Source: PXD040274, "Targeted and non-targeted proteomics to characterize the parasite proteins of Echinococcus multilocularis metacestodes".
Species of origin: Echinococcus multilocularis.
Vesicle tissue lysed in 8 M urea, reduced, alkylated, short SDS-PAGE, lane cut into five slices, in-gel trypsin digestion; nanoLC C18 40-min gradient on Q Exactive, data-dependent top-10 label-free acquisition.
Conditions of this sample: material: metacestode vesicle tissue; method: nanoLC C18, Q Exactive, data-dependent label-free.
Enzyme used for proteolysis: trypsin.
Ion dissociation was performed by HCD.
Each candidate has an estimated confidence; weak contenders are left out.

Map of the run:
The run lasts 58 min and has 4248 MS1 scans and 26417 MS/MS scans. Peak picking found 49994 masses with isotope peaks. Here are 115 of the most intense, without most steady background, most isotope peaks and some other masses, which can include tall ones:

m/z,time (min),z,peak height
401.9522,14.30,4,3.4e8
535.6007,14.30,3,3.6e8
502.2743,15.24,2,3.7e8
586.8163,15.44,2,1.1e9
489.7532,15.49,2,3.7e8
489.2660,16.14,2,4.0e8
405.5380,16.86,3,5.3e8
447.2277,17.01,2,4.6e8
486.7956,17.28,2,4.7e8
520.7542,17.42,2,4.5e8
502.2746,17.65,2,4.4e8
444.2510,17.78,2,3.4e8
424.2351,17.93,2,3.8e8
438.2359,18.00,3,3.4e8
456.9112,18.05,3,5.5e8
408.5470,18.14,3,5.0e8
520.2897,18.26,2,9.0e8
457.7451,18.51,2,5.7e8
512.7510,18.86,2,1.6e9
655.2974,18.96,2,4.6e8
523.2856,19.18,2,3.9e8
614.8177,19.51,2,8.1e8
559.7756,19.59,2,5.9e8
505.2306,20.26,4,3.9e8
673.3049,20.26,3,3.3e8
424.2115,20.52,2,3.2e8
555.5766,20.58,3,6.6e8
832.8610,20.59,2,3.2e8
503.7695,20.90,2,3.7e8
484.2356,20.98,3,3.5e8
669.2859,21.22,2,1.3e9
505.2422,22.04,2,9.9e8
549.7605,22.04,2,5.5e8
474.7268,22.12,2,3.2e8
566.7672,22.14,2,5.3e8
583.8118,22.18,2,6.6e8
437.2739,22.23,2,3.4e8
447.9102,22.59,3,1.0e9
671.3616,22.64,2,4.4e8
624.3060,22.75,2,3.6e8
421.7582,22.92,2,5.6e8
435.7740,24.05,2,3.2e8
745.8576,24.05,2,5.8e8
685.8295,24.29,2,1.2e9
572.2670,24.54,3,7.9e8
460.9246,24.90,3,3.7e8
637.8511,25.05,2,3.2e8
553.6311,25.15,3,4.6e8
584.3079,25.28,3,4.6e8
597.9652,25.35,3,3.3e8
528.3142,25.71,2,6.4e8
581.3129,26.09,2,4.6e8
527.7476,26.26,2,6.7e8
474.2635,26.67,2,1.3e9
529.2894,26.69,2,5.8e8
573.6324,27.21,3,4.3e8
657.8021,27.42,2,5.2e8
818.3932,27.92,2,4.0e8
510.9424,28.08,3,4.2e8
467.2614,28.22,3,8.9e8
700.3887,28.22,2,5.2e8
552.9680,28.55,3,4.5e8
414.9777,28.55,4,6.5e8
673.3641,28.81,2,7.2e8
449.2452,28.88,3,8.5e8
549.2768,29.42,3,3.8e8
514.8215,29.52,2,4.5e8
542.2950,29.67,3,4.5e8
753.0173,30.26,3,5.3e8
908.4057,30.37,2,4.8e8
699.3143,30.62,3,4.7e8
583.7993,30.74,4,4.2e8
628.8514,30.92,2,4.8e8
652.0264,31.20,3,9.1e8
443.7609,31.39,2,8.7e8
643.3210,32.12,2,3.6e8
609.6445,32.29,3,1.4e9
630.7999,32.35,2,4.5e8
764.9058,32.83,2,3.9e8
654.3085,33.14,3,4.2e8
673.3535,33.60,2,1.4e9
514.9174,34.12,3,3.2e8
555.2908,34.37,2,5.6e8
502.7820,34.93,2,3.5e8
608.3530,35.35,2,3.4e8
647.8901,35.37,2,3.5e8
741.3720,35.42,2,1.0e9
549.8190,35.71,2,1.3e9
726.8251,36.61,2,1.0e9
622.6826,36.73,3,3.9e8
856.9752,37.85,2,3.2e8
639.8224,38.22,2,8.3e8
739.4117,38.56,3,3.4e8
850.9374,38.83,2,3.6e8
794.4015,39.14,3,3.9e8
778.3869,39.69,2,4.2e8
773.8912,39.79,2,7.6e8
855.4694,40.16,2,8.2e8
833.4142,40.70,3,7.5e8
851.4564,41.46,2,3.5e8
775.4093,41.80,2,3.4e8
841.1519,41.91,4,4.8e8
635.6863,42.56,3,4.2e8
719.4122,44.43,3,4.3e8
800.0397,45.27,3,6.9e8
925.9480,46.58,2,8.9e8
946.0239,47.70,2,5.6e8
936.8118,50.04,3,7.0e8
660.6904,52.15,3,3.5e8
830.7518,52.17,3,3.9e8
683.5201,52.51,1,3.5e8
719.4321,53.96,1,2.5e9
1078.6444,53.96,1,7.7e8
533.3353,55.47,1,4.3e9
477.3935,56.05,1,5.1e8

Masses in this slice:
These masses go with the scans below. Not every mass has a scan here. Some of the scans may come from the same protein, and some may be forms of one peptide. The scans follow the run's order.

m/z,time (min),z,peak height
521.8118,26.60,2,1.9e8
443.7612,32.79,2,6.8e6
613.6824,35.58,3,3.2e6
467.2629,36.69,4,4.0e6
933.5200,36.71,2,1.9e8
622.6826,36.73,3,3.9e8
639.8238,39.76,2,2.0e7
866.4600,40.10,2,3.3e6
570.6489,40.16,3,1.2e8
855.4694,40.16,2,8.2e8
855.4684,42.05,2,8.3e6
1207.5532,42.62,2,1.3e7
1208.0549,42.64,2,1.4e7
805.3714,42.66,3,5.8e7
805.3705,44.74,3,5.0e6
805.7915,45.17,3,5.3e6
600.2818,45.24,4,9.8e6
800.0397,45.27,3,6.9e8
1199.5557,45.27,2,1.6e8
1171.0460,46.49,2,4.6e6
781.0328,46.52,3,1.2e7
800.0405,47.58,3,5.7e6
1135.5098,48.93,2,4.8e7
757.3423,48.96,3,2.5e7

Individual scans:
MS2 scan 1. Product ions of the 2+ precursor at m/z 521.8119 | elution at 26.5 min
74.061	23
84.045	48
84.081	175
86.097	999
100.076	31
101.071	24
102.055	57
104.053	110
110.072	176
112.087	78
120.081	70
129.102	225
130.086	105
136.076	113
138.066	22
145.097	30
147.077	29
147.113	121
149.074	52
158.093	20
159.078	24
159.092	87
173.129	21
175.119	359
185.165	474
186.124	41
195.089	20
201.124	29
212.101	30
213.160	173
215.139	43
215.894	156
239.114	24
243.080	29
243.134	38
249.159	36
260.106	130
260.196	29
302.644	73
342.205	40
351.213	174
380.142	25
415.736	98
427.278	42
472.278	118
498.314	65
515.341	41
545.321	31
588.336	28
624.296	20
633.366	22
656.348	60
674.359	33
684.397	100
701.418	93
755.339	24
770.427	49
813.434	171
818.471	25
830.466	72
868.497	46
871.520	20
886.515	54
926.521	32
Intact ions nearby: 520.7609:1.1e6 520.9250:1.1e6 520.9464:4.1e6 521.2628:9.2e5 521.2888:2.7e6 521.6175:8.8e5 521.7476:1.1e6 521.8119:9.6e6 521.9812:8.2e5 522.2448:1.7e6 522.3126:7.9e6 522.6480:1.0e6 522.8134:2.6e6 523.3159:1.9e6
Assignments:
ion	m/z
imm(E-18)	84.045
imm(L/I)	86.097
imm(E)	102.055
imm(R-17)	112.087
y1-17	158.093
imm(W)	159.092
y1	175.119
a2	185.165
b2	213.160
internal IE-28	215.139
internal IE	243.134
b3	342.205
y5^2	351.213
y6^2	415.736
y3-17	427.278
y7^2	472.278
y4-17	498.314
y4	515.341
y5-17	684.397
y5	701.418
y6-17	813.434
y6	830.466
b7	868.497
y7-17	926.521
Candidate peptides:
1. VIEWALRR (almost certain)
From: phosphoenolpyruvate carboxykinase (GTP) (I3NX80)

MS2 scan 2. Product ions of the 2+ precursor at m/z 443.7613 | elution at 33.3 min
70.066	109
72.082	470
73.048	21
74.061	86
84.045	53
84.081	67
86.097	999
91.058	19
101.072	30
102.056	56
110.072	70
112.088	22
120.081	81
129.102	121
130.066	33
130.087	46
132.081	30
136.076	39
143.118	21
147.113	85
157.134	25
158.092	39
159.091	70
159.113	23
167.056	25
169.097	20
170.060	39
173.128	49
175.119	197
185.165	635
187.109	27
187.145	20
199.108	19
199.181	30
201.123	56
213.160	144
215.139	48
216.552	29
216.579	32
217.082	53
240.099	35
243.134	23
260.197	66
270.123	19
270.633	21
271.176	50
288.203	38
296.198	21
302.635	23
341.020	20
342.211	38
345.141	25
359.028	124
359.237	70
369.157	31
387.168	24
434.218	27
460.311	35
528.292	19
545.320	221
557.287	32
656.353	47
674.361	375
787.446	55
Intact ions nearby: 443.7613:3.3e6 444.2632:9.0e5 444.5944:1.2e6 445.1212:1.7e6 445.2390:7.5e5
Compared with scan 1, this peptide measures about 156.10 Da lighter. The peaks in common include scan 1's b2 and y1. Moved by the same mass: that scan's y4 to 359.237 (y3 here), y5 to 545.320 (y4 here), y6 to 674.361 (y5 here).
Assignments:
ion	m/z
imm(V)	72.082
imm(E-18)	84.045
imm(L/I)	86.097
imm(E)	102.056
imm(R-17)	112.088
y1-17	158.092
imm(W)	159.091
y1	175.119
a2	185.165
b2	213.160
internal IE-28	215.139
internal IE	243.134
y2-17	271.176
y2	288.203
y3-17	342.211
y3	359.237
internal EWA-18	369.157
internal EWA	387.168
y4	545.320
y5-18	656.353
y5	674.361
y6	787.446
Candidate peptides:
1. VIEWALR (almost certain)
From: phosphoenolpyruvate carboxykinase (GTP) (I3NX80)

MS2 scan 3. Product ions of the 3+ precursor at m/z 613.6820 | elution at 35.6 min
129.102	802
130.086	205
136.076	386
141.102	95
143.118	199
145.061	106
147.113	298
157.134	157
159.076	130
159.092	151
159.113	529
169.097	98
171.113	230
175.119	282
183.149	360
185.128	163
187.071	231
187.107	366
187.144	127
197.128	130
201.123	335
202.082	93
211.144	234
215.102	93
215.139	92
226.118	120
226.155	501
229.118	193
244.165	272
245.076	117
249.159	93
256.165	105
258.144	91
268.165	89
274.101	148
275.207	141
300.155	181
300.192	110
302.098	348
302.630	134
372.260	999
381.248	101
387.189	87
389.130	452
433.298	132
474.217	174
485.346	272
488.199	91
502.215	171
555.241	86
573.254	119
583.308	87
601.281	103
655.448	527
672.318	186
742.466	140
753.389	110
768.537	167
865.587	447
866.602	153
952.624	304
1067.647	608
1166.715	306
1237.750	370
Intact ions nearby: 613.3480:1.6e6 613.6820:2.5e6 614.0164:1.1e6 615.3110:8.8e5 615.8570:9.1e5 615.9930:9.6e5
Assignments:
ion	m/z
y1-18	129.102
y1-17	130.086
internal AV-28	143.118
internal SG	145.061
y1	147.113
internal IA-28	157.134
internal GE-28	159.076
a2	159.113
b2-18	169.097
internal AV	171.113
internal PI-28	183.149
internal IA	185.128
internal GE	187.071
b2	187.107
internal DI-28	201.123
internal PI	211.144
internal VD	215.102
b3-18	226.118
internal PK	226.155
internal DI	229.118
internal ED	245.076
internal PIG	268.165
internal SGE	274.101
y2	275.207
internal DIA	300.155
internal GED	302.098
y3	372.260
internal PIGL	381.248
internal SGED	389.130
y8^2	433.298
y4	485.346
b5	488.199
b6	601.281
y6	655.448
b7	672.318
y7	768.537
y8	865.587
y9	952.624
y10	1067.647
y11	1166.715
y12	1237.750
Candidate peptides:
1. VSGEDIAVDSPIGLLPKK at M+1 (almost certain)
From: phosphoenolpyruvate carboxykinase (GTP) (I3NX80)

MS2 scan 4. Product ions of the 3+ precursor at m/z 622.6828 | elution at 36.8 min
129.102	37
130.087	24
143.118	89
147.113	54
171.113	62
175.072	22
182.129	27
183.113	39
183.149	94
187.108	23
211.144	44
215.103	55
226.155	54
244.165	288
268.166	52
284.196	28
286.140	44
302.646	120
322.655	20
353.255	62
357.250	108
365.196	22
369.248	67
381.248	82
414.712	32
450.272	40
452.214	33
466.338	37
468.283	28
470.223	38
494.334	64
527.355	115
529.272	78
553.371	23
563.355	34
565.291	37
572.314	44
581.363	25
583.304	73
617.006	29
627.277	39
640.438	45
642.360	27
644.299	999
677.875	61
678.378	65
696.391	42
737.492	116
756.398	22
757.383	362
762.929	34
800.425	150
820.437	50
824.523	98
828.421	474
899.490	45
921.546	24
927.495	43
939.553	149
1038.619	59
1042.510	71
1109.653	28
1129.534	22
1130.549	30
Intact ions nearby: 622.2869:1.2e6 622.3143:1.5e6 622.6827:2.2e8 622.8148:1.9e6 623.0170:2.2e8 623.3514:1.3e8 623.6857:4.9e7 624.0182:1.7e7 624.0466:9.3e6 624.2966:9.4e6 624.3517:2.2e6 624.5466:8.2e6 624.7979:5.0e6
Assignments:
ion	m/z
y1-18	129.102
y1-17	130.087
internal AV-28	143.118
y1	147.113
internal AV	171.113
internal PI-28	183.149
internal VS	187.108
internal PI	211.144
internal VD	215.103
y2-18	226.155
y2	244.165
internal PIG	268.166
internal IAV	284.196
internal AVD	286.140
b6^2	322.655
y3	357.250
y7^2	369.248
internal PIGL	381.248
b8^2	414.712
internal PIGLL	494.334
y5	527.355
b5	529.272
parent-17^3	617.006
b6-17	627.277
y6	640.438
b6	644.299
y7	737.492
b7	757.383
a8	800.425
y8	824.523
b8	828.421
a9	899.490
y9-18	921.546
b9	927.495
y9	939.553
y10	1038.619
b10	1042.510
y11	1109.653
Candidate peptides:
1. RVSGEDIAVDSPIGLLPK (almost certain)
From: phosphoenolpyruvate carboxykinase (GTP) (I3NX80)

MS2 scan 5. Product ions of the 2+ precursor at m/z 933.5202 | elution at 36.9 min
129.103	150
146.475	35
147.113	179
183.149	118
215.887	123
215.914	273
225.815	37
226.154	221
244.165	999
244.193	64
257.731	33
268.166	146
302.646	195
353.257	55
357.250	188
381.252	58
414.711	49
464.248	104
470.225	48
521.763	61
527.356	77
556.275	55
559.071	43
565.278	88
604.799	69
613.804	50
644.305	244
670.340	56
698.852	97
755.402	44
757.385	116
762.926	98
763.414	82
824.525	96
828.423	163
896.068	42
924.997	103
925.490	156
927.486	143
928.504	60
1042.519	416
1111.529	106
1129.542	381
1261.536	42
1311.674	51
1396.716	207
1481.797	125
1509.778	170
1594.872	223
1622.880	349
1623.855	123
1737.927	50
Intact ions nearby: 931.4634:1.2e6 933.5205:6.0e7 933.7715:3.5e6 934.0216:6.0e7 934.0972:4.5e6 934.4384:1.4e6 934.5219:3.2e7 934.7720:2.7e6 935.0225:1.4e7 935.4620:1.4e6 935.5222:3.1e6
The same neutral mass as scan 4, in a different charge state and at about the same time. Recurring here: scan 4's b8, b9, b10, y1, y2, y3, y5 and y8.
Assignments:
ion	m/z
y1-18	129.103
y1	147.113
y2-18	226.154
y2	244.165
internal PIG	268.166
y3	357.250
internal PIGL	381.252
b9^2	464.248
b10^2	521.763
y5	527.356
b11-18^2	556.275
b11^2	565.278
b12-18^2	604.799
b12^2	613.804
b6	644.305
b13^2	670.340
b14^2	698.852
b15^2	755.402
b7	757.385
y8	824.525
b8	828.423
parent-17^2	924.997
b9	927.486
b10	1042.519
b11-18	1111.529
b11	1129.542
b14	1396.716
a15	1481.797
b15	1509.778
a16	1594.872
b16	1622.880
Candidate peptides:
1. RVSGEDIAVDSPIGLLPK (almost certain)
From: phosphoenolpyruvate carboxykinase (GTP) (I3NX80)

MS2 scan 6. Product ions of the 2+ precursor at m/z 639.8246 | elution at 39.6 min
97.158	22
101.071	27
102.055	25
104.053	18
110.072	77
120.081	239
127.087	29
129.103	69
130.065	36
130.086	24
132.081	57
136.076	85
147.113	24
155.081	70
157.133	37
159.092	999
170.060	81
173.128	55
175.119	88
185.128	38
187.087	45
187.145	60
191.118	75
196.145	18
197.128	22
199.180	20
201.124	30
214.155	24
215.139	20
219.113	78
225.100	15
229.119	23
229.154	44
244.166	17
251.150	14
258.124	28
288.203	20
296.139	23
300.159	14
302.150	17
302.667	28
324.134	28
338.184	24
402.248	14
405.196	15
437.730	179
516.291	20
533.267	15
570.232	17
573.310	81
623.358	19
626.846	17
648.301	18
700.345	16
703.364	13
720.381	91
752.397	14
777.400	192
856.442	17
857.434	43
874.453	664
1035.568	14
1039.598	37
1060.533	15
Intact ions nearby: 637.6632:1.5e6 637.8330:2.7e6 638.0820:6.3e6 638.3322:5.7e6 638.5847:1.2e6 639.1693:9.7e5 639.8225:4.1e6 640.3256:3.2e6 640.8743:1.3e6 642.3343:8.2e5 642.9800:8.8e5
Assignments:
ion	m/z
imm(F)	120.081
internal PG-28	127.087
internal PG	155.081
imm(W)	159.092
y1	175.119
a2	191.118
b2	219.113
internal AW	258.124
y2	288.203
internal PGF	302.150
y3	402.248
b3	405.196
y8^2	437.730
y4	516.291
y5	573.310
y6	720.381
y7	777.400
y8-17	857.434
y8	874.453
y9	1060.533
Candidate peptides:
1. FAWPGFGNNIR (almost certain)
From: phosphoenolpyruvate carboxykinase (GTP) (I3NX80)

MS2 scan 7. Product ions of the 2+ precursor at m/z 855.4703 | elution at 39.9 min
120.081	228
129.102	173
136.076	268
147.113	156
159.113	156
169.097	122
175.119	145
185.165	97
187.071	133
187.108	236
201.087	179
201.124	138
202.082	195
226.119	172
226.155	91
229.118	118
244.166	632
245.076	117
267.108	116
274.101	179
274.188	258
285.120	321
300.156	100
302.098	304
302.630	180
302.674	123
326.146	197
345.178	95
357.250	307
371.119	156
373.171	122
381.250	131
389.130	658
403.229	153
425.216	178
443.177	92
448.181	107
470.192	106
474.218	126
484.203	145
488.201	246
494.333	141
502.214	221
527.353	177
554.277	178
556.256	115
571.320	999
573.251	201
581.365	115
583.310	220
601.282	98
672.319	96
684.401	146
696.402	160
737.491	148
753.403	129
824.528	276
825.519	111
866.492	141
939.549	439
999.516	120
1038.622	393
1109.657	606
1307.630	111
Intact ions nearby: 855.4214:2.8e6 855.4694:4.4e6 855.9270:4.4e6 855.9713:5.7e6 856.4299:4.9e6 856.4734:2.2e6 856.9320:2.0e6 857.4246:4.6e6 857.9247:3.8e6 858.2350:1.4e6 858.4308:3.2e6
Relative to scan 5, the neutral mass is about 156.10 Da lighter. Recurring here: that scan's y1, y2, y3, y5 and y8. Shifted by that mass: scan 5's b6 to 488.201 (b5 here), b7 to 601.282 (b6 here), b8 to 672.319 (b7 here).
Assignments:
ion	m/z
y1-18	129.102
y1	147.113
a2	159.113
b2-18	169.097
b2	187.108
b3-18	226.119
y2-18	226.155
y2	244.166
internal SGE	274.101
internal DIA	300.156
internal GED	302.098
a4	345.178
y3	357.250
b4	373.171
internal PIGL	381.250
internal SGED	389.130
b5-18	470.192
b5	488.201
internal PIGLL	494.333
y5	527.353
b6	601.282
b7	672.319
y7	737.491
y8	824.528
y9	939.549
y10	1038.622
y11	1109.657
Candidate peptides:
1. VSGEDIAVDSPIGLLPK (almost certain)
From: phosphoenolpyruvate carboxykinase (GTP) (I3NX80)

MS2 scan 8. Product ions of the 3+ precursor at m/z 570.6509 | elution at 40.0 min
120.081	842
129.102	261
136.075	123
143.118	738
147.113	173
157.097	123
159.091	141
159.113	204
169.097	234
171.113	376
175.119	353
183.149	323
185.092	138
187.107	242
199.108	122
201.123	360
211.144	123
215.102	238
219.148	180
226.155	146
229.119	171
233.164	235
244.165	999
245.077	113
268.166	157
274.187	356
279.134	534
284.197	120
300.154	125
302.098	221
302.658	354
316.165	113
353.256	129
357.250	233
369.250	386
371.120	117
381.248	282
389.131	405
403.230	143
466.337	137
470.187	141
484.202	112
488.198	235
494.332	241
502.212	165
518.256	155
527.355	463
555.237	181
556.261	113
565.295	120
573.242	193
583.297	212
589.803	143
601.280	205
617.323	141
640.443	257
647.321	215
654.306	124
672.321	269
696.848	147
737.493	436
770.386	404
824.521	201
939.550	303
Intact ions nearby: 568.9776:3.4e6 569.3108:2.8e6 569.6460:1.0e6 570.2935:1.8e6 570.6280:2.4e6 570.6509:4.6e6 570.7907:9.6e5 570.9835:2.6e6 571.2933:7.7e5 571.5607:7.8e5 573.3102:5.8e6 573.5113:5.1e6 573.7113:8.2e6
The same neutral mass as scan 7, at another charge and at about the same time. Recurring here: that scan's b7, y1, y2, y3, y5, y7, y8 and y9.
Assignments:
ion	m/z
y1-18	129.102
y1	147.113
a2	159.113
b2-18	169.097
b2	187.107
y2-18	226.155
y2	244.165
internal PIG	268.166
internal IAV	284.197
internal DIA	300.154
internal GED	302.098
y3	357.250
y7^2	369.250
internal PIGL	381.248
internal SGED	389.131
b5-18	470.187
b5	488.198
internal PIGLL	494.332
y5	527.355
b6	601.280
y6	640.443
b7-18	654.306
b7	672.321
y7	737.493
y8	824.521
y9	939.550
Candidate peptides:
1. VSGEDIAVDSPIGLLPK (almost certain)
From: phosphoenolpyruvate carboxykinase (GTP) (I3NX80)

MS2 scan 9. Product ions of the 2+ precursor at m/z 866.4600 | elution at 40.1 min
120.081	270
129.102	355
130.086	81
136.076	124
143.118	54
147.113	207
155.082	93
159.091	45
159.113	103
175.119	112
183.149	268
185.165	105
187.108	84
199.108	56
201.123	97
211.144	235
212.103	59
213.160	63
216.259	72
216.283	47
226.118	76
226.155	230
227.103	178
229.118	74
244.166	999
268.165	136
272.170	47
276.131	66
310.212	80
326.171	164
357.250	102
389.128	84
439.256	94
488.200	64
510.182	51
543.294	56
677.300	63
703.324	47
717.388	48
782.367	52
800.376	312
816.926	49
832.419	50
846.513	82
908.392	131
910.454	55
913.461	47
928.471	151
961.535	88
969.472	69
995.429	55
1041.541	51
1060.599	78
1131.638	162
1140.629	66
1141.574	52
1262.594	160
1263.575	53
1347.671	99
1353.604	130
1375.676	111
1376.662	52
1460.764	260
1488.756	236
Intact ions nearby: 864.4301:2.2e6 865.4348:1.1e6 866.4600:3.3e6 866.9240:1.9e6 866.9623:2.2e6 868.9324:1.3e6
Relative to scan 8, the neutral mass is about 21.97 Da heavier. Shared peaks include scan 8's b2, b5, y1, y2 and y3. Shifted by that mass: that scan's y9 to 961.535.
Assignments:
ion	m/z
y1-18	129.102
y1-17	130.086
y1	147.113
a2	159.113
b2	187.108
b3-18	226.118
y2-18	226.155
y2	244.166
internal PIG	268.165
y3	357.250
internal SGED	389.128
b5	488.200
y16^2	816.926
b9	908.392
y9	961.535
b10	995.429
y10	1060.599
y11	1131.638
b13	1262.594
a14	1347.671
b14	1375.676
a15	1460.764
b15	1488.756
Candidate peptides:
1. VSGEDIAVDSPIGLLPK plus a sodium ion in place of a proton (+21.982 Da), site not determined (highly likely)
From: phosphoenolpyruvate carboxykinase (GTP) (I3NX80)

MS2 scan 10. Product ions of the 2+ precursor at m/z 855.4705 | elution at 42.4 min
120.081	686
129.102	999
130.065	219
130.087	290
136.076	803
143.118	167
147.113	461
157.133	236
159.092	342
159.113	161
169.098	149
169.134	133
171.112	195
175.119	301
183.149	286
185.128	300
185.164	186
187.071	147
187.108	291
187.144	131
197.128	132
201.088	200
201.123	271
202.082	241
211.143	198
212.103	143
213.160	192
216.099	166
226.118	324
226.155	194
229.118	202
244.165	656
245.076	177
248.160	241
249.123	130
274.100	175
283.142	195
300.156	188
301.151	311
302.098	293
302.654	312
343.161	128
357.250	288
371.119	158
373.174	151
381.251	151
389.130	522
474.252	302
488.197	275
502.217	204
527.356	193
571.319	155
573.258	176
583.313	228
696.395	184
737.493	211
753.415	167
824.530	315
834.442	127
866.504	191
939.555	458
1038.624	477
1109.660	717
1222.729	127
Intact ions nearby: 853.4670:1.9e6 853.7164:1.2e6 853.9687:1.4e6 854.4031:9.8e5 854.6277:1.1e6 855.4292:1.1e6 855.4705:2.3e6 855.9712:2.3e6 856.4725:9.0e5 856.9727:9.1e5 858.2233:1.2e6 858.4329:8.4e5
Same precursor as scan 7, but 2 min later. Shared peaks include scan 7's y2, y3, y5, y7, y8, y9, y10 and y11.
Assignments:
ion	m/z
y1-18	129.102
y1-17	130.087
y1	147.113
a2	159.113
b2-18	169.098
b2	187.108
b3-18	226.118
y2-18	226.155
y2	244.165
internal DIA	300.156
internal GED	302.098
y3	357.250
b4	373.174
internal PIGL	381.251
internal SGED	389.130
b5	488.197
y5	527.356
y7	737.493
y15-18^2	753.415
y8	824.530
y9	939.555
y10	1038.624
y11	1109.660
y12	1222.729
Candidate peptides:
1. VSGEDIAVDSPIGLLPK (almost certain)
From: phosphoenolpyruvate carboxykinase (GTP) (I3NX80)

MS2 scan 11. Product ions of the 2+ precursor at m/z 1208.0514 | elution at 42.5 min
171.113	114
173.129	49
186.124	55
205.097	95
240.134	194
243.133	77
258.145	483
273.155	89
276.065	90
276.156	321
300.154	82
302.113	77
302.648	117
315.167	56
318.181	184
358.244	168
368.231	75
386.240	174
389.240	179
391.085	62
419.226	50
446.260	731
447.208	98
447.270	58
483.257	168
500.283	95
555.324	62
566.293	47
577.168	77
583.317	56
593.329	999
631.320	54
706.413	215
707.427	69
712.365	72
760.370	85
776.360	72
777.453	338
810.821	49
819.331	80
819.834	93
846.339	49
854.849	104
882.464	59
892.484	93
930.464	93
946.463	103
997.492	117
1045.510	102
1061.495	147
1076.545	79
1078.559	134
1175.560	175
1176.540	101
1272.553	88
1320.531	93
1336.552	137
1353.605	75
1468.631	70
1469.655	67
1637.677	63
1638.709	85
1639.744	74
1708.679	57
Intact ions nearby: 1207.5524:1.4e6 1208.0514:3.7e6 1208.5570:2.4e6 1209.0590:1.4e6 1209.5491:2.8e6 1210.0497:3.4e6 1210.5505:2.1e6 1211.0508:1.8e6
Assignments:
ion	m/z
internal GL	171.113
b2	186.124
internal FG	205.097
internal LE	243.133
y2-18	258.145
b3	273.155
internal DC[Carbamidomethyl]	276.065
y2	276.156
internal EGL	300.154
internal DW	302.113
internal SIN	315.167
internal IFG	318.181
a4	358.244
b4-18	368.231
b4	386.240
y3	389.240
y4	446.260
b5-17	483.257
b5	500.283
internal DC[Carbamidomethyl]DW	577.168
b6-64	583.317
y5	593.329
y6	706.413
b7-64	712.365
b7	776.360
y7	777.453
b14-17^2	810.821
b14^2	819.331
b14^2 M+1	819.834
b15-17^2	846.339
b15^2	854.849
b9-64	882.464
y8	892.484
b9	946.463
b10-64	997.492
b10	1061.495
y9	1078.559
parent-64^2	1175.560
b12-64	1272.553
b12	1336.552
y11	1353.605
y12	1468.631
b15	1708.679
Candidate peptides:
1. KGSINM[Oxidation]EGLDC[Carbamidomethyl]DWDAIFGLEK at M+1 (almost certain)
From: phosphoenolpyruvate carboxykinase (GTP) (I3NX80)

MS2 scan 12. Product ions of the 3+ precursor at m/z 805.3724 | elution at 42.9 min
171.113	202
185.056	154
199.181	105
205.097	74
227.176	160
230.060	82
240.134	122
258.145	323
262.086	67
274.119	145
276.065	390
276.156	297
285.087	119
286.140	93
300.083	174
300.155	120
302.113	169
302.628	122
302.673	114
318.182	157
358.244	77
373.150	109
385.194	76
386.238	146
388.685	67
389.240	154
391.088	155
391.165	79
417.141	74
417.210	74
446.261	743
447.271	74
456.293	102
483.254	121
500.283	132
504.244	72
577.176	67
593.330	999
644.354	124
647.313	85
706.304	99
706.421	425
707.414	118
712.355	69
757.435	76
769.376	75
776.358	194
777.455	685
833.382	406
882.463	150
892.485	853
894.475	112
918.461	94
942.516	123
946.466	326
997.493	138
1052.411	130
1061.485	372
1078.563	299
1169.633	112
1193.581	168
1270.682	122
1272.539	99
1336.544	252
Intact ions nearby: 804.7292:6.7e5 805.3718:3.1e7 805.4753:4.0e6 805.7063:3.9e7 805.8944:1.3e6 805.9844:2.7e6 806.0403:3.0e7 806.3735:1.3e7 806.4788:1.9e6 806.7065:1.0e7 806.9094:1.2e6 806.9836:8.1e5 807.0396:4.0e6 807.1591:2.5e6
Assignments:
ion	m/z
internal GL	171.113
internal FG	205.097
y2-18	258.145
internal NM[Oxidation]	262.086
internal DW-28	274.119
internal DC[Carbamidomethyl]	276.065
y2	276.156
internal GLD	286.140
internal EGL	300.155
internal DW	302.113
internal IFG	318.182
a4	358.244
internal WDA	373.150
b4	386.238
b7^2	388.685
y3	389.240
internal DWD	417.141
y4	446.261
b5-17	483.254
b5	500.283
y5	593.330
b6	647.313
y6	706.421
b7	776.358
y7	777.455
b8	833.382
b9-64	882.463
y8	892.485
b9	946.466
b10-64	997.493
b10	1061.485
y9	1078.563
y10	1193.581
b12	1336.544
Candidate peptides:
1. KGSINM[Oxidation]EGLDC[Carbamidomethyl]DWDAIFGLEK (almost certain)
From: phosphoenolpyruvate carboxykinase (GTP) (I3NX80)

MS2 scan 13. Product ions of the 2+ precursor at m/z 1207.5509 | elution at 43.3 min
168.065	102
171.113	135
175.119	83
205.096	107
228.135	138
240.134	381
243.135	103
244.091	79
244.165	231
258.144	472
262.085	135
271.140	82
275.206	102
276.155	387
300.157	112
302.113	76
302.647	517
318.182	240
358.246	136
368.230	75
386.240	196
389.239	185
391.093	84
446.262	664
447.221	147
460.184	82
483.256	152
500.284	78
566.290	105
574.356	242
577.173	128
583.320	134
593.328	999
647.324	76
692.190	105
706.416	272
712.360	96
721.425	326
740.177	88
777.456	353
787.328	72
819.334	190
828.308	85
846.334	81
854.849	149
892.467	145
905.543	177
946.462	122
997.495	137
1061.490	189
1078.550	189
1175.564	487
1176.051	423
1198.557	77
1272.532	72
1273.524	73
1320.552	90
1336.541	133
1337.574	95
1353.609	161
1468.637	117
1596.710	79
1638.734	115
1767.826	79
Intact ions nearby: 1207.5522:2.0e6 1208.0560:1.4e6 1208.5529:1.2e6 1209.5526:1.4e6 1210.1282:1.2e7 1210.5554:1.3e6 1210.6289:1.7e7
The same neutral mass as scan 12, in a different charge state and at about the same time. The peaks in common include that scan's y2, y3, y4, y5, y6, y7, y8 and y9.
Assignments:
ion	m/z
internal GL	171.113
internal FG	205.096
internal IN	228.135
internal LE	243.135
y2-18	258.144
internal NM[Oxidation]	262.085
y2	276.155
internal EGL	300.157
internal DW	302.113
internal IFG	318.182
a4	358.246
b4-18	368.230
b4	386.240
y3	389.239
internal DC[Carbamidomethyl]D	391.093
y4	446.262
internal DAIF	447.221
b5-17	483.256
b5	500.284
internal DC[Carbamidomethyl]DW	577.173
b6-64	583.320
y5	593.328
b6	647.324
y6	706.416
b7-64	712.360
y7	777.456
b14^2	819.334
b15-17^2	846.334
b15^2	854.849
y8	892.467
b9	946.462
b10-64	997.495
b10	1061.490
y9	1078.550
y10-18	1175.564
parent-18^2	1198.557
b12	1336.541
y11	1353.609
y12	1468.637
y14	1638.734
Candidate peptides:
1. KGSINM[Oxidation]EGLDC[Carbamidomethyl]DWDAIFGLEK (almost certain)
From: phosphoenolpyruvate carboxykinase (GTP) (I3NX80)

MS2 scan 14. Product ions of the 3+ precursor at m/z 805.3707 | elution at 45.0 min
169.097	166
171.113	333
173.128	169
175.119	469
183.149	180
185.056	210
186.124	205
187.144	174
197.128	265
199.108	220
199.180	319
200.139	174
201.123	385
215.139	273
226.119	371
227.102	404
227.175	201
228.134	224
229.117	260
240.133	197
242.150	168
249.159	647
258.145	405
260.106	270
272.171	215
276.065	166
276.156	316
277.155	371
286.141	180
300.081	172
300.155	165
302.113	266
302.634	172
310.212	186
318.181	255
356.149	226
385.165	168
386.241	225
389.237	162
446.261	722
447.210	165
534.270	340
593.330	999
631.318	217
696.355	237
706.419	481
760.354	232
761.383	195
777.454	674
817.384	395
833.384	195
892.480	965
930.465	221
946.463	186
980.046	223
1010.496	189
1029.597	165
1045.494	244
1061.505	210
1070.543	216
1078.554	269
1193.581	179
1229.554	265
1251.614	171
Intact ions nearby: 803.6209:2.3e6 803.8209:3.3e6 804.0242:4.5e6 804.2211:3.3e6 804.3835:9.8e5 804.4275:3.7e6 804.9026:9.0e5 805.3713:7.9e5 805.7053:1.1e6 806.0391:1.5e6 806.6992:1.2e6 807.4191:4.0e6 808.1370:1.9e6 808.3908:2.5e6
The same neutral mass as scan 13, in a different charge state, but 2 min later. Recurring here: scan 13's y2, y3, y4, y5, y6, y7, y8 and y9.
Assignments:
ion	m/z
b2-17	169.097
b2	186.124
y2-18	258.145
y2	276.156
internal GLD	286.141
internal EGL	300.155
internal IFG	318.181
b4	386.241
y3	389.237
y4	446.261
y5	593.330
y6	706.419
y7	777.454
b8	833.384
y8	892.480
b9	946.463
b10	1061.505
y9	1078.554
y10	1193.581
Candidate peptides:
1. KGSINM[Oxidation]EGLDC[Carbamidomethyl]DWDAIFGLEK (almost certain)
From: phosphoenolpyruvate carboxykinase (GTP) (I3NX80)

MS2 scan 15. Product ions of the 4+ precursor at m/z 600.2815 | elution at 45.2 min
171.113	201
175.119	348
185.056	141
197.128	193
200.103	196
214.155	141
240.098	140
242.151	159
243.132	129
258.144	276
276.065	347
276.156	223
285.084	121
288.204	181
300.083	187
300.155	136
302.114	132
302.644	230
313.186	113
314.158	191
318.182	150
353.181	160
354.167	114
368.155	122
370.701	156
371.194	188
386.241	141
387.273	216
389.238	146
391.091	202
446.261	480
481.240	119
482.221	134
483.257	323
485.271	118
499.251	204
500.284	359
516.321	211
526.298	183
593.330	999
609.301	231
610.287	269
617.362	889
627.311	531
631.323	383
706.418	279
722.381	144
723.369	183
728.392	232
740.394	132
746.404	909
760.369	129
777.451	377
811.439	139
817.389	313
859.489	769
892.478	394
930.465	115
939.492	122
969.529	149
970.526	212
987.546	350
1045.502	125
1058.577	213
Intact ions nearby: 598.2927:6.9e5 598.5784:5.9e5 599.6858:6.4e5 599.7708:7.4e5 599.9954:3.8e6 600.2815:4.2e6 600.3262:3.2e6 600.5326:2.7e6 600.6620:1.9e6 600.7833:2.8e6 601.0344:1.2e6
Relative to scan 13, the neutral mass is about 15.99 Da lighter. Recurring here: scan 13's b5, y2, y3, y4, y5, y6, y7 and y8. Moved by the same mass: that scan's b6 to 631.323, b9 to 930.465, b10 to 1045.502.
Assignments:
ion	m/z
y2-18	258.144
y2	276.156
internal EGL	300.155
internal IFG	318.182
b4	386.241
y3	389.238
internal DC[Carbamidomethyl]D	391.091
y4	446.261
b5-17	483.257
b5	500.284
y5	593.330
b6	631.323
y6	706.418
b7	760.369
y7	777.451
b8	817.389
y8	892.478
b9	930.465
b10	1045.502
Candidate peptides:
1. KGSINMEGLDC[Carbamidomethyl]DWDAIFGLEK (almost certain)
From: phosphoenolpyruvate carboxykinase (GTP) (I3NX80)

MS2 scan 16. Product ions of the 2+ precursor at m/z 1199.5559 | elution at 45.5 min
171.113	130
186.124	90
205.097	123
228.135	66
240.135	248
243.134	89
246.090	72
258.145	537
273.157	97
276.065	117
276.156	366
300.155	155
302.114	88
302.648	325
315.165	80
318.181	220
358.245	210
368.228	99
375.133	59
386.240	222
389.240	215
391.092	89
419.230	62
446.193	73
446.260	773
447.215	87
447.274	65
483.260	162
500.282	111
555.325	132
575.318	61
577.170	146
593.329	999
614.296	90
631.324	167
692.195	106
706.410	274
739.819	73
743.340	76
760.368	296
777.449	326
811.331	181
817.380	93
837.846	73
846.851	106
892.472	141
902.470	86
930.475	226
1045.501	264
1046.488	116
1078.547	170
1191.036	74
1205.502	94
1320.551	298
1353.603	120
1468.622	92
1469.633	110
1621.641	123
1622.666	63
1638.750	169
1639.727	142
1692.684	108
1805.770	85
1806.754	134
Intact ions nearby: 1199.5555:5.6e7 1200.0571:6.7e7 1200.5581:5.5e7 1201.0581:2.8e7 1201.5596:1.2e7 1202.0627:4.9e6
Same neutral mass as scan 15, in a different charge state and at about the same time. Shared peaks include scan 15's b10, y2, y3, y4, y5, y6, y7 and y8.
Assignments:
ion	m/z
internal GL	171.113
b2	186.124
internal FG	205.097
internal IN	228.135
internal LE	243.134
internal NM	246.090
y2-18	258.145
b3	273.157
internal DC[Carbamidomethyl]	276.065
y2	276.156
internal EGL	300.155
internal DW	302.114
internal SIN	315.165
internal IFG	318.181
a4	358.245
b4-18	368.228
internal NME	375.133
b4	386.240
y3	389.240
internal DC[Carbamidomethyl]D	391.092
y4	446.260
b5-17	483.260
b5	500.282
y5-18	575.318
internal DC[Carbamidomethyl]DW	577.170
y5	593.329
b6-17	614.296
b6	631.324
y6	706.410
b7-17	743.340
b7	760.368
y7	777.449
b14^2	811.331
b8	817.380
b15-18^2	837.846
b15^2	846.851
y8	892.472
a9	902.470
b9	930.475
b10	1045.501
y9	1078.547
parent-17^2	1191.036
b12	1320.551
y11	1353.603
y12	1468.622
y12 M+1	1469.633
b14	1621.641
y14	1638.750
b15	1692.684
b16	1805.770
Candidate peptides:
1. KGSINMEGLDC[Carbamidomethyl]DWDAIFGLEK (almost certain)
From: phosphoenolpyruvate carboxykinase (GTP) (I3NX80)

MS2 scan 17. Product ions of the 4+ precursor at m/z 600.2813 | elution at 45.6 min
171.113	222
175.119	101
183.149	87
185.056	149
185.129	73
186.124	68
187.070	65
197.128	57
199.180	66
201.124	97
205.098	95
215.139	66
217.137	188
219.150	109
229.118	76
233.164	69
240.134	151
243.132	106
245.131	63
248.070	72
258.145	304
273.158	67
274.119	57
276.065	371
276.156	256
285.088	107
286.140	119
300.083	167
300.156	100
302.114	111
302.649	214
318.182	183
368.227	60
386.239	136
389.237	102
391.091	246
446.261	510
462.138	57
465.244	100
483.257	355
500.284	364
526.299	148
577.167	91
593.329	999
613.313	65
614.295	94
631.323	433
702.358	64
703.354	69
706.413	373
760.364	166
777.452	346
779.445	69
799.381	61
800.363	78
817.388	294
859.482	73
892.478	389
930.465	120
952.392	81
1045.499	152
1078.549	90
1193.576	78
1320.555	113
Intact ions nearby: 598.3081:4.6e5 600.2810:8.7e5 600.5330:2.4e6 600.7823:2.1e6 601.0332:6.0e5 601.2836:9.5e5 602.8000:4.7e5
The same precursor as scan 15 and at about the same time. The peaks in common include scan 15's b10, y2, y3, y4, y5, y6, y7 and y8.
Assignments:
ion	m/z
internal GL	171.113
internal AI	185.129
b2	186.124
internal EG	187.070
internal SI	201.124
internal FG	205.098
internal LE-28	215.139
internal LD	229.118
internal LE	243.132
internal DC[Carbamidomethyl]-28	248.070
y2-18	258.145
b3	273.158
internal DW-28	274.119
internal DC[Carbamidomethyl]	276.065
y2	276.156
internal GLD	286.140
internal EGL	300.156
internal DW	302.114
internal IFG	318.182
b4-18	368.227
b4	386.239
y3	389.237
internal DC[Carbamidomethyl]D	391.091
y4	446.261
b5-17	483.257
b5	500.284
internal DC[Carbamidomethyl]DW	577.167
y5	593.329
b6-18	613.313
b6-17	614.295
b6	631.323
y6	706.413
b7	760.364
y7	777.452
b8-18	799.381
b8-17	800.363
b8	817.388
y8	892.478
b9	930.465
b10	1045.499
y9	1078.549
y10	1193.576
b12	1320.555
Candidate peptides:
1. KGSINMEGLDC[Carbamidomethyl]DWDAIFGLEK (almost certain)
From: phosphoenolpyruvate carboxykinase (GTP) (I3NX80)

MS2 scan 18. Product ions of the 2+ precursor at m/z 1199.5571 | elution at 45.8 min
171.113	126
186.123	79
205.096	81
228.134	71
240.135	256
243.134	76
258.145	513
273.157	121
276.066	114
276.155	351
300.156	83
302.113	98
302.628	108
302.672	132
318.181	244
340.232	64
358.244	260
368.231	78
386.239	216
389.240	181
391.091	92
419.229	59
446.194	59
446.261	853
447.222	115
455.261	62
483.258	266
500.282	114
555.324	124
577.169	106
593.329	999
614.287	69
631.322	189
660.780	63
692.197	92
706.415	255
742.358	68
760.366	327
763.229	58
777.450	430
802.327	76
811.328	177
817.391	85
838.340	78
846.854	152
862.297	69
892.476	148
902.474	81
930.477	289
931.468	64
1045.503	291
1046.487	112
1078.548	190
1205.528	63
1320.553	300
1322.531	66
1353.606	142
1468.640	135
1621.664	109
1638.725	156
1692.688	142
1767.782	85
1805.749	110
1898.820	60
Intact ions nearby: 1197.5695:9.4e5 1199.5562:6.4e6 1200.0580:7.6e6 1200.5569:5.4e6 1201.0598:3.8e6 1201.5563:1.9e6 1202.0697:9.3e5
The same precursor as scan 16 and at about the same time. Recurring here: that scan's y5, y6, y7, y8, y9, y11, y12 and y14.
Assignments:
ion	m/z
internal GL	171.113
b2	186.123
internal FG	205.096
internal IN	228.134
internal LE	243.134
y2-18	258.145
b3	273.157
internal DC[Carbamidomethyl]	276.066
y2	276.155
internal EGL	300.156
internal DW	302.113
internal IFG	318.181
a4	358.244
b4-18	368.231
b4	386.239
y3	389.240
internal DC[Carbamidomethyl]D	391.091
y4	446.261
internal DAIF	447.222
b5-17	483.258
b5	500.282
internal DC[Carbamidomethyl]DW	577.169
y5	593.329
b6-17	614.287
b6	631.322
b12^2	660.780
y6	706.415
b7-18	742.358
b7	760.366
y7	777.450
b14-18^2	802.327
b14^2	811.328
b8	817.391
b15-17^2	838.340
b15^2	846.854
y8	892.476
a9	902.474
b9	930.477
b10	1045.503
y9	1078.548
b11	1205.528
b12	1320.553
y11	1353.606
y12	1468.640
b14	1621.664
y14	1638.725
b15	1692.688
y15	1767.782
y16	1898.820
Candidate peptides:
1. KGSINMEGLDC[Carbamidomethyl]DWDAIFGLEK (almost certain)
From: phosphoenolpyruvate carboxykinase (GTP) (I3NX80)

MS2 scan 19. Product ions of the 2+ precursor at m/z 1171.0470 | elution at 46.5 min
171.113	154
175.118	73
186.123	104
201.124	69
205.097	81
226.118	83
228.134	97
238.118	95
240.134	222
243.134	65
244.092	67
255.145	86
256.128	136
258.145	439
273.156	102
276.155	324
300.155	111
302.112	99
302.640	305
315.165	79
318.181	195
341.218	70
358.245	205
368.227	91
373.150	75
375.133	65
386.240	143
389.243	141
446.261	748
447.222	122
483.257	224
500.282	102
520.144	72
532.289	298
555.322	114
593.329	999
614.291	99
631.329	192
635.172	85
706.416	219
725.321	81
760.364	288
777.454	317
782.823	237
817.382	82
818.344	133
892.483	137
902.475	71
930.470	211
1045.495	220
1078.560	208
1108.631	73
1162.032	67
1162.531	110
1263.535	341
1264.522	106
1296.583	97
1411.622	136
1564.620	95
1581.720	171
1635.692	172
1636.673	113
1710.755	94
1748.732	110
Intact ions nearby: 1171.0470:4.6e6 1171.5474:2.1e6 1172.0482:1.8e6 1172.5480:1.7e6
Against scan 17, this peptide measures about 57.02 Da lighter. The peaks in common include scan 17's y2, y3, y4, y5, y6, y7, y8 and y9. Moved by the same mass: scan 17's b12 to 1263.535.
Assignments:
ion	m/z
internal GL	171.113
b2	186.123
internal SI	201.124
internal FG	205.097
internal IN	228.134
internal LE	243.134
b3-18	255.145
b3-17	256.128
y2-18	258.145
b3	273.156
y2	276.155
internal EGL	300.155
internal DW	302.112
internal SIN	315.165
internal IFG	318.181
a4	358.245
b4-18	368.227
internal WDA	373.150
internal NME	375.133
b4	386.240
y3	389.243
y4	446.261
internal DAIF	447.222
b5-17	483.257
b5	500.282
y5	593.329
b6-17	614.291
b6	631.329
y6	706.416
b13^2	725.321
b7	760.364
y7	777.454
b14^2	782.823
b8	817.382
b15^2	818.344
y8	892.483
a9	902.475
b9	930.470
b10	1045.495
y9	1078.560
parent-18^2	1162.032
parent-17^2	1162.531
b12	1263.535
y11	1296.583
y12	1411.622
b14	1564.620
y14	1581.720
b15	1635.692
y15	1710.755
b16	1748.732
Candidate peptides:
1. KGSINMEGLDCDWDAIFGLEK (almost certain)
From: phosphoenolpyruvate carboxykinase (GTP) (I3NX80)

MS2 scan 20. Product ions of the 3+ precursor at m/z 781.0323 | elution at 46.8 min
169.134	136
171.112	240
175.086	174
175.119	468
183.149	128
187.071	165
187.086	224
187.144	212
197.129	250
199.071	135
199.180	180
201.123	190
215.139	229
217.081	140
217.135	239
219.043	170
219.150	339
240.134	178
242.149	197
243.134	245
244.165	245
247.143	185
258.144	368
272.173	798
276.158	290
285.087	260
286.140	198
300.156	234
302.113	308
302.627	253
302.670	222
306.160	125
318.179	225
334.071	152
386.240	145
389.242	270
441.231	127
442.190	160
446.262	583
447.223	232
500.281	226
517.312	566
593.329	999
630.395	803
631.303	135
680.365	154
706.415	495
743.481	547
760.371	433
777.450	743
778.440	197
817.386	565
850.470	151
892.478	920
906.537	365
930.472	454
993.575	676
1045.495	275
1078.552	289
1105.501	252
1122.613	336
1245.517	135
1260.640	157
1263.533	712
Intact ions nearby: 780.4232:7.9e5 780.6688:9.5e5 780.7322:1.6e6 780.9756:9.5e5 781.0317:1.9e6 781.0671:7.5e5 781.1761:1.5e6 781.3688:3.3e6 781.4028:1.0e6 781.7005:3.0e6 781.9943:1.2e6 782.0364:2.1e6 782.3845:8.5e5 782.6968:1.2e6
The same neutral mass as scan 19, in a different charge state and at about the same time. The peaks in common include scan 19's y2, y3, y4, y5, y6, y7, y8 and y9.
Assignments:
ion	m/z
y2-18	258.144
y2	276.158
internal GLD	286.140
internal EGL	300.156
internal IFG	318.179
internal DCD	334.071
b4	386.240
y3	389.242
y4	446.262
internal DAIF	447.223
b5	500.281
y5	593.329
y6	706.415
b7	760.371
y7	777.450
b8	817.386
y8	892.478
b9	930.472
b10	1045.495
y9	1078.552
b12-18	1245.517
b12	1263.533
Candidate peptides:
1. KGSINMEGLDCDWDAIFGLEK (almost certain)
From: phosphoenolpyruvate carboxykinase (GTP) (I3NX80)

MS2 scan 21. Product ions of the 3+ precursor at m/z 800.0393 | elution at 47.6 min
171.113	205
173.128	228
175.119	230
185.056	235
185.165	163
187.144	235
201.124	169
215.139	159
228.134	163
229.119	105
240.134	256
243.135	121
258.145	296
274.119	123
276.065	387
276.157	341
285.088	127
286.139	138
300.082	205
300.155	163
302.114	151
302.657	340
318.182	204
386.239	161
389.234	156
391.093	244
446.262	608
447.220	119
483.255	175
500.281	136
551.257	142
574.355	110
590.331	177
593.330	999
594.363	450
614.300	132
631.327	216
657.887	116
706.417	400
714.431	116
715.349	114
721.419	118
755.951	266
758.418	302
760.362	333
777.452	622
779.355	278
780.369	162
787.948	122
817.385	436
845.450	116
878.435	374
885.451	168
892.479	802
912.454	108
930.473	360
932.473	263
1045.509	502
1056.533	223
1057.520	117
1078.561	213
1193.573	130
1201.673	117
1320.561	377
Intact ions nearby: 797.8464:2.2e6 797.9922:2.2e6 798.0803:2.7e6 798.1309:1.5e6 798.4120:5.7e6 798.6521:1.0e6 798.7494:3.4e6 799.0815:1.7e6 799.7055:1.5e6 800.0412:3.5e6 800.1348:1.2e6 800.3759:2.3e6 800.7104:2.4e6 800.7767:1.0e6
The same neutral mass as scan 17, in a different charge state, but 2 min later. The peaks in common include that scan's y3, y4, y5, y6, y7, y8, y9 and y10.
Assignments:
ion	m/z
internal GL	171.113
internal SI-28	173.128
internal SI	201.124
internal LE-28	215.139
internal IN	228.134
internal LD	229.119
internal LE	243.135
y2-18	258.145
internal DW-28	274.119
internal DC[Carbamidomethyl]	276.065
y2	276.157
internal GLD	286.139
internal EGL	300.155
internal DW	302.114
internal IFG	318.182
b4	386.239
y3	389.234
internal DC[Carbamidomethyl]D	391.093
y4	446.262
b5-17	483.255
b5	500.281
y5	593.330
b6-17	614.300
b6	631.327
y6	706.417
b7	760.362
y7	777.452
b8	817.385
y8	892.479
b9-18	912.454
b9	930.473
b10	1045.509
y9	1078.561
y10	1193.573
b12	1320.561
Candidate peptides:
1. KGSINMEGLDC[Carbamidomethyl]DWDAIFGLEK (almost certain)
From: phosphoenolpyruvate carboxykinase (GTP) (I3NX80)

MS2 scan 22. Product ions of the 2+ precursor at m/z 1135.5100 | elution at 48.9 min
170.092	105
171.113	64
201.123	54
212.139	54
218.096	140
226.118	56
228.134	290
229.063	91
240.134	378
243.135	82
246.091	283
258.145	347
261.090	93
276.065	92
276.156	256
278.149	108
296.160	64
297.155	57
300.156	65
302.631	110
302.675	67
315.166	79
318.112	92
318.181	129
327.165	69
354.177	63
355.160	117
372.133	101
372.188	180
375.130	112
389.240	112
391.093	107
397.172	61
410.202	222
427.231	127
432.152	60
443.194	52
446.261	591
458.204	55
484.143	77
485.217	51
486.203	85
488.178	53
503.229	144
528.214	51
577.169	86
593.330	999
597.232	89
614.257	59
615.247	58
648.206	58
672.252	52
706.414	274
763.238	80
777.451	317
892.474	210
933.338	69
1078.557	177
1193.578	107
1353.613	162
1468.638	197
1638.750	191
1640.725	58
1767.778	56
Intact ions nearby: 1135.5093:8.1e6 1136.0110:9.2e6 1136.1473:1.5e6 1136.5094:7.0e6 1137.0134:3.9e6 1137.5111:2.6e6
Relative to scan 20, this peptide measures about 71.07 Da lighter. Recurring here: scan 20's y2, y3, y4, y5, y6, y7, y8 and y9.
Assignments:
ion	m/z
internal GL	171.113
internal SI	201.123
internal NM-28	218.096
internal IN	228.134
b3-18	240.134
internal LE	243.135
internal NM	246.091
b3	258.145
internal ME	261.090
internal DC[Carbamidomethyl]	276.065
y2	276.156
internal SIN-18	297.155
internal EGL	300.156
internal SIN	315.166
internal MEG	318.112
internal IFG	318.181
b4-18	354.177
b4-17	355.160
b4	372.188
y3	389.240
internal DC[Carbamidomethyl]D	391.093
internal NMEG	432.152
y4	446.261
b5-18	485.217
b5-17	486.203
internal DWDA	488.178
b5	503.229
internal DC[Carbamidomethyl]DW	577.169
y5	593.330
b6-18	614.257
b6-17	615.247
y6	706.414
y7	777.451
y8	892.474
y9	1078.557
y10	1193.578
y11	1353.613
y12	1468.638
y14	1638.750
y15	1767.778
Candidate peptides:
1. GSINMEGLDC[Carbamidomethyl]DWDAIFGLEK (almost certain)
From: phosphoenolpyruvate carboxykinase (GTP) (I3NX80)

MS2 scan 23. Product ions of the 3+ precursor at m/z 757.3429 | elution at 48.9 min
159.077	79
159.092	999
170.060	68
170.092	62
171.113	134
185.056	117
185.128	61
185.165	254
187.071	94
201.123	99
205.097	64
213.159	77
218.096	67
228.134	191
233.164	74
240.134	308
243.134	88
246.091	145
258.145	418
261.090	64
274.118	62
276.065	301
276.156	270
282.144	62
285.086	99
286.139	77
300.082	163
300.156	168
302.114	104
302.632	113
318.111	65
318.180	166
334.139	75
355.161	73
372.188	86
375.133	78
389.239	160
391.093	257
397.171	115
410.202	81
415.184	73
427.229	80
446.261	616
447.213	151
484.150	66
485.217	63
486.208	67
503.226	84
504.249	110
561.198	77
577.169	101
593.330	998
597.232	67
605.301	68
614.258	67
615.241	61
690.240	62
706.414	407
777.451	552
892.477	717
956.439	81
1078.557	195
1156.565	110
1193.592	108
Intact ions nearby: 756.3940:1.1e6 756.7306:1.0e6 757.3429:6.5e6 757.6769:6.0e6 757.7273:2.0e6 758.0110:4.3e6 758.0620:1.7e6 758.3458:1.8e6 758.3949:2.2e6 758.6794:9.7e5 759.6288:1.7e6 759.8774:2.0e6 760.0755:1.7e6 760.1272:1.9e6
The same neutral mass as scan 22, at another charge and at about the same time. Recurring here: scan 22's y3, y4, y5, y6, y7, y8, y9 and y10.
Assignments:
ion	m/z
internal EG-28	159.077
imm(W)	159.092
internal GL	171.113
internal AI	185.128
internal EG	187.071
internal SI	201.123
internal FG	205.097
internal NM-28	218.096
internal IN	228.134
b3-18	240.134
internal LE	243.134
internal NM	246.091
b3	258.145
internal ME	261.090
internal DW-28	274.118
internal DC[Carbamidomethyl]	276.065
y2	276.156
internal EGL-18	282.144
internal GLD	286.139
internal EGL	300.156
internal DW	302.114
internal MEG	318.111
internal IFG	318.180
b4-17	355.161
b4	372.188
internal NME	375.133
y3	389.239
internal DC[Carbamidomethyl]D	391.093
internal EGLD	415.184
y4	446.261
b5-18	485.217
b5	503.226
internal DC[Carbamidomethyl]DW	577.169
y5	593.330
b6-18	614.258
b6-17	615.241
y6	706.414
y7	777.451
y8	892.477
y9	1078.557
y10	1193.592
Candidate peptides:
1. GSINMEGLDC[Carbamidomethyl]DWDAIFGLEK (almost certain)
From: phosphoenolpyruvate carboxykinase (GTP) (I3NX80)

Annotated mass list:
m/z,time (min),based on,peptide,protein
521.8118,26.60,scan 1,VIEWALRR,phosphoenolpyruvate carboxykinase (GTP) (I3NX80)
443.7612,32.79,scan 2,VIEWALR,phosphoenolpyruvate carboxykinase (GTP) (I3NX80)
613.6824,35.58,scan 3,VSGEDIAVDSPIGLLPKK at M+1,phosphoenolpyruvate carboxykinase (GTP) (I3NX80)
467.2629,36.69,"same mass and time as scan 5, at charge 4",RVSGEDIAVDSPIGLLPK,phosphoenolpyruvate carboxykinase (GTP) (I3NX80)
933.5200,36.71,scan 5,RVSGEDIAVDSPIGLLPK,phosphoenolpyruvate carboxykinase (GTP) (I3NX80)
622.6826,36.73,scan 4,RVSGEDIAVDSPIGLLPK,phosphoenolpyruvate carboxykinase (GTP) (I3NX80)
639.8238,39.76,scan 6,FAWPGFGNNIR,phosphoenolpyruvate carboxykinase (GTP) (I3NX80)
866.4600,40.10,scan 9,VSGEDIAVDSPIGLLPK with a sodium ion in place of a proton (+21.982 Da) (unlocalised),phosphoenolpyruvate carboxykinase (GTP) (I3NX80)
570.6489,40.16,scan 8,VSGEDIAVDSPIGLLPK,phosphoenolpyruvate carboxykinase (GTP) (I3NX80)
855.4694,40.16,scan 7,VSGEDIAVDSPIGLLPK,phosphoenolpyruvate carboxykinase (GTP) (I3NX80)
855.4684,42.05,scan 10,VSGEDIAVDSPIGLLPK,phosphoenolpyruvate carboxykinase (GTP) (I3NX80)
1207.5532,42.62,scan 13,KGSINM[Oxidation]EGLDC[Carbamidomethyl]DWDAIFGLEK,phosphoenolpyruvate carboxykinase (GTP) (I3NX80)
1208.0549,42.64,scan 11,KGSINM[Oxidation]EGLDC[Carbamidomethyl]DWDAIFGLEK at M+1,phosphoenolpyruvate carboxykinase (GTP) (I3NX80)
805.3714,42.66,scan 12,KGSINM[Oxidation]EGLDC[Carbamidomethyl]DWDAIFGLEK,phosphoenolpyruvate carboxykinase (GTP) (I3NX80)
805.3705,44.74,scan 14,KGSINM[Oxidation]EGLDC[Carbamidomethyl]DWDAIFGLEK,phosphoenolpyruvate carboxykinase (GTP) (I3NX80)
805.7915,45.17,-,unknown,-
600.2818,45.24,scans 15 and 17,KGSINMEGLDC[Carbamidomethyl]DWDAIFGLEK,phosphoenolpyruvate carboxykinase (GTP) (I3NX80)
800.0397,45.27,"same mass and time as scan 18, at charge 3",KGSINMEGLDC[Carbamidomethyl]DWDAIFGLEK,phosphoenolpyruvate carboxykinase (GTP) (I3NX80)
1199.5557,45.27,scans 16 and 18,KGSINMEGLDC[Carbamidomethyl]DWDAIFGLEK,phosphoenolpyruvate carboxykinase (GTP) (I3NX80)
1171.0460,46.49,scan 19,KGSINMEGLDCDWDAIFGLEK,phosphoenolpyruvate carboxykinase (GTP) (I3NX80)
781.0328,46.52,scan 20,KGSINMEGLDCDWDAIFGLEK,phosphoenolpyruvate carboxykinase (GTP) (I3NX80)
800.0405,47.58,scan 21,KGSINMEGLDC[Carbamidomethyl]DWDAIFGLEK,phosphoenolpyruvate carboxykinase (GTP) (I3NX80)
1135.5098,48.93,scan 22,GSINMEGLDC[Carbamidomethyl]DWDAIFGLEK,phosphoenolpyruvate carboxykinase (GTP) (I3NX80)
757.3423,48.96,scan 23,GSINMEGLDC[Carbamidomethyl]DWDAIFGLEK,phosphoenolpyruvate carboxykinase (GTP) (I3NX80)

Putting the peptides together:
- Scans 1, 2, 3, 4, 5, 6, 7, 8, 9, 10, 11, 12, 13, 14, 15, 16, 17, 18, 19, 20, 21, 22 and 23: 8 peptides of phosphoenolpyruvate carboxykinase (GTP) (I3NX80). These scans cover residues 548-604 of its 644 residues.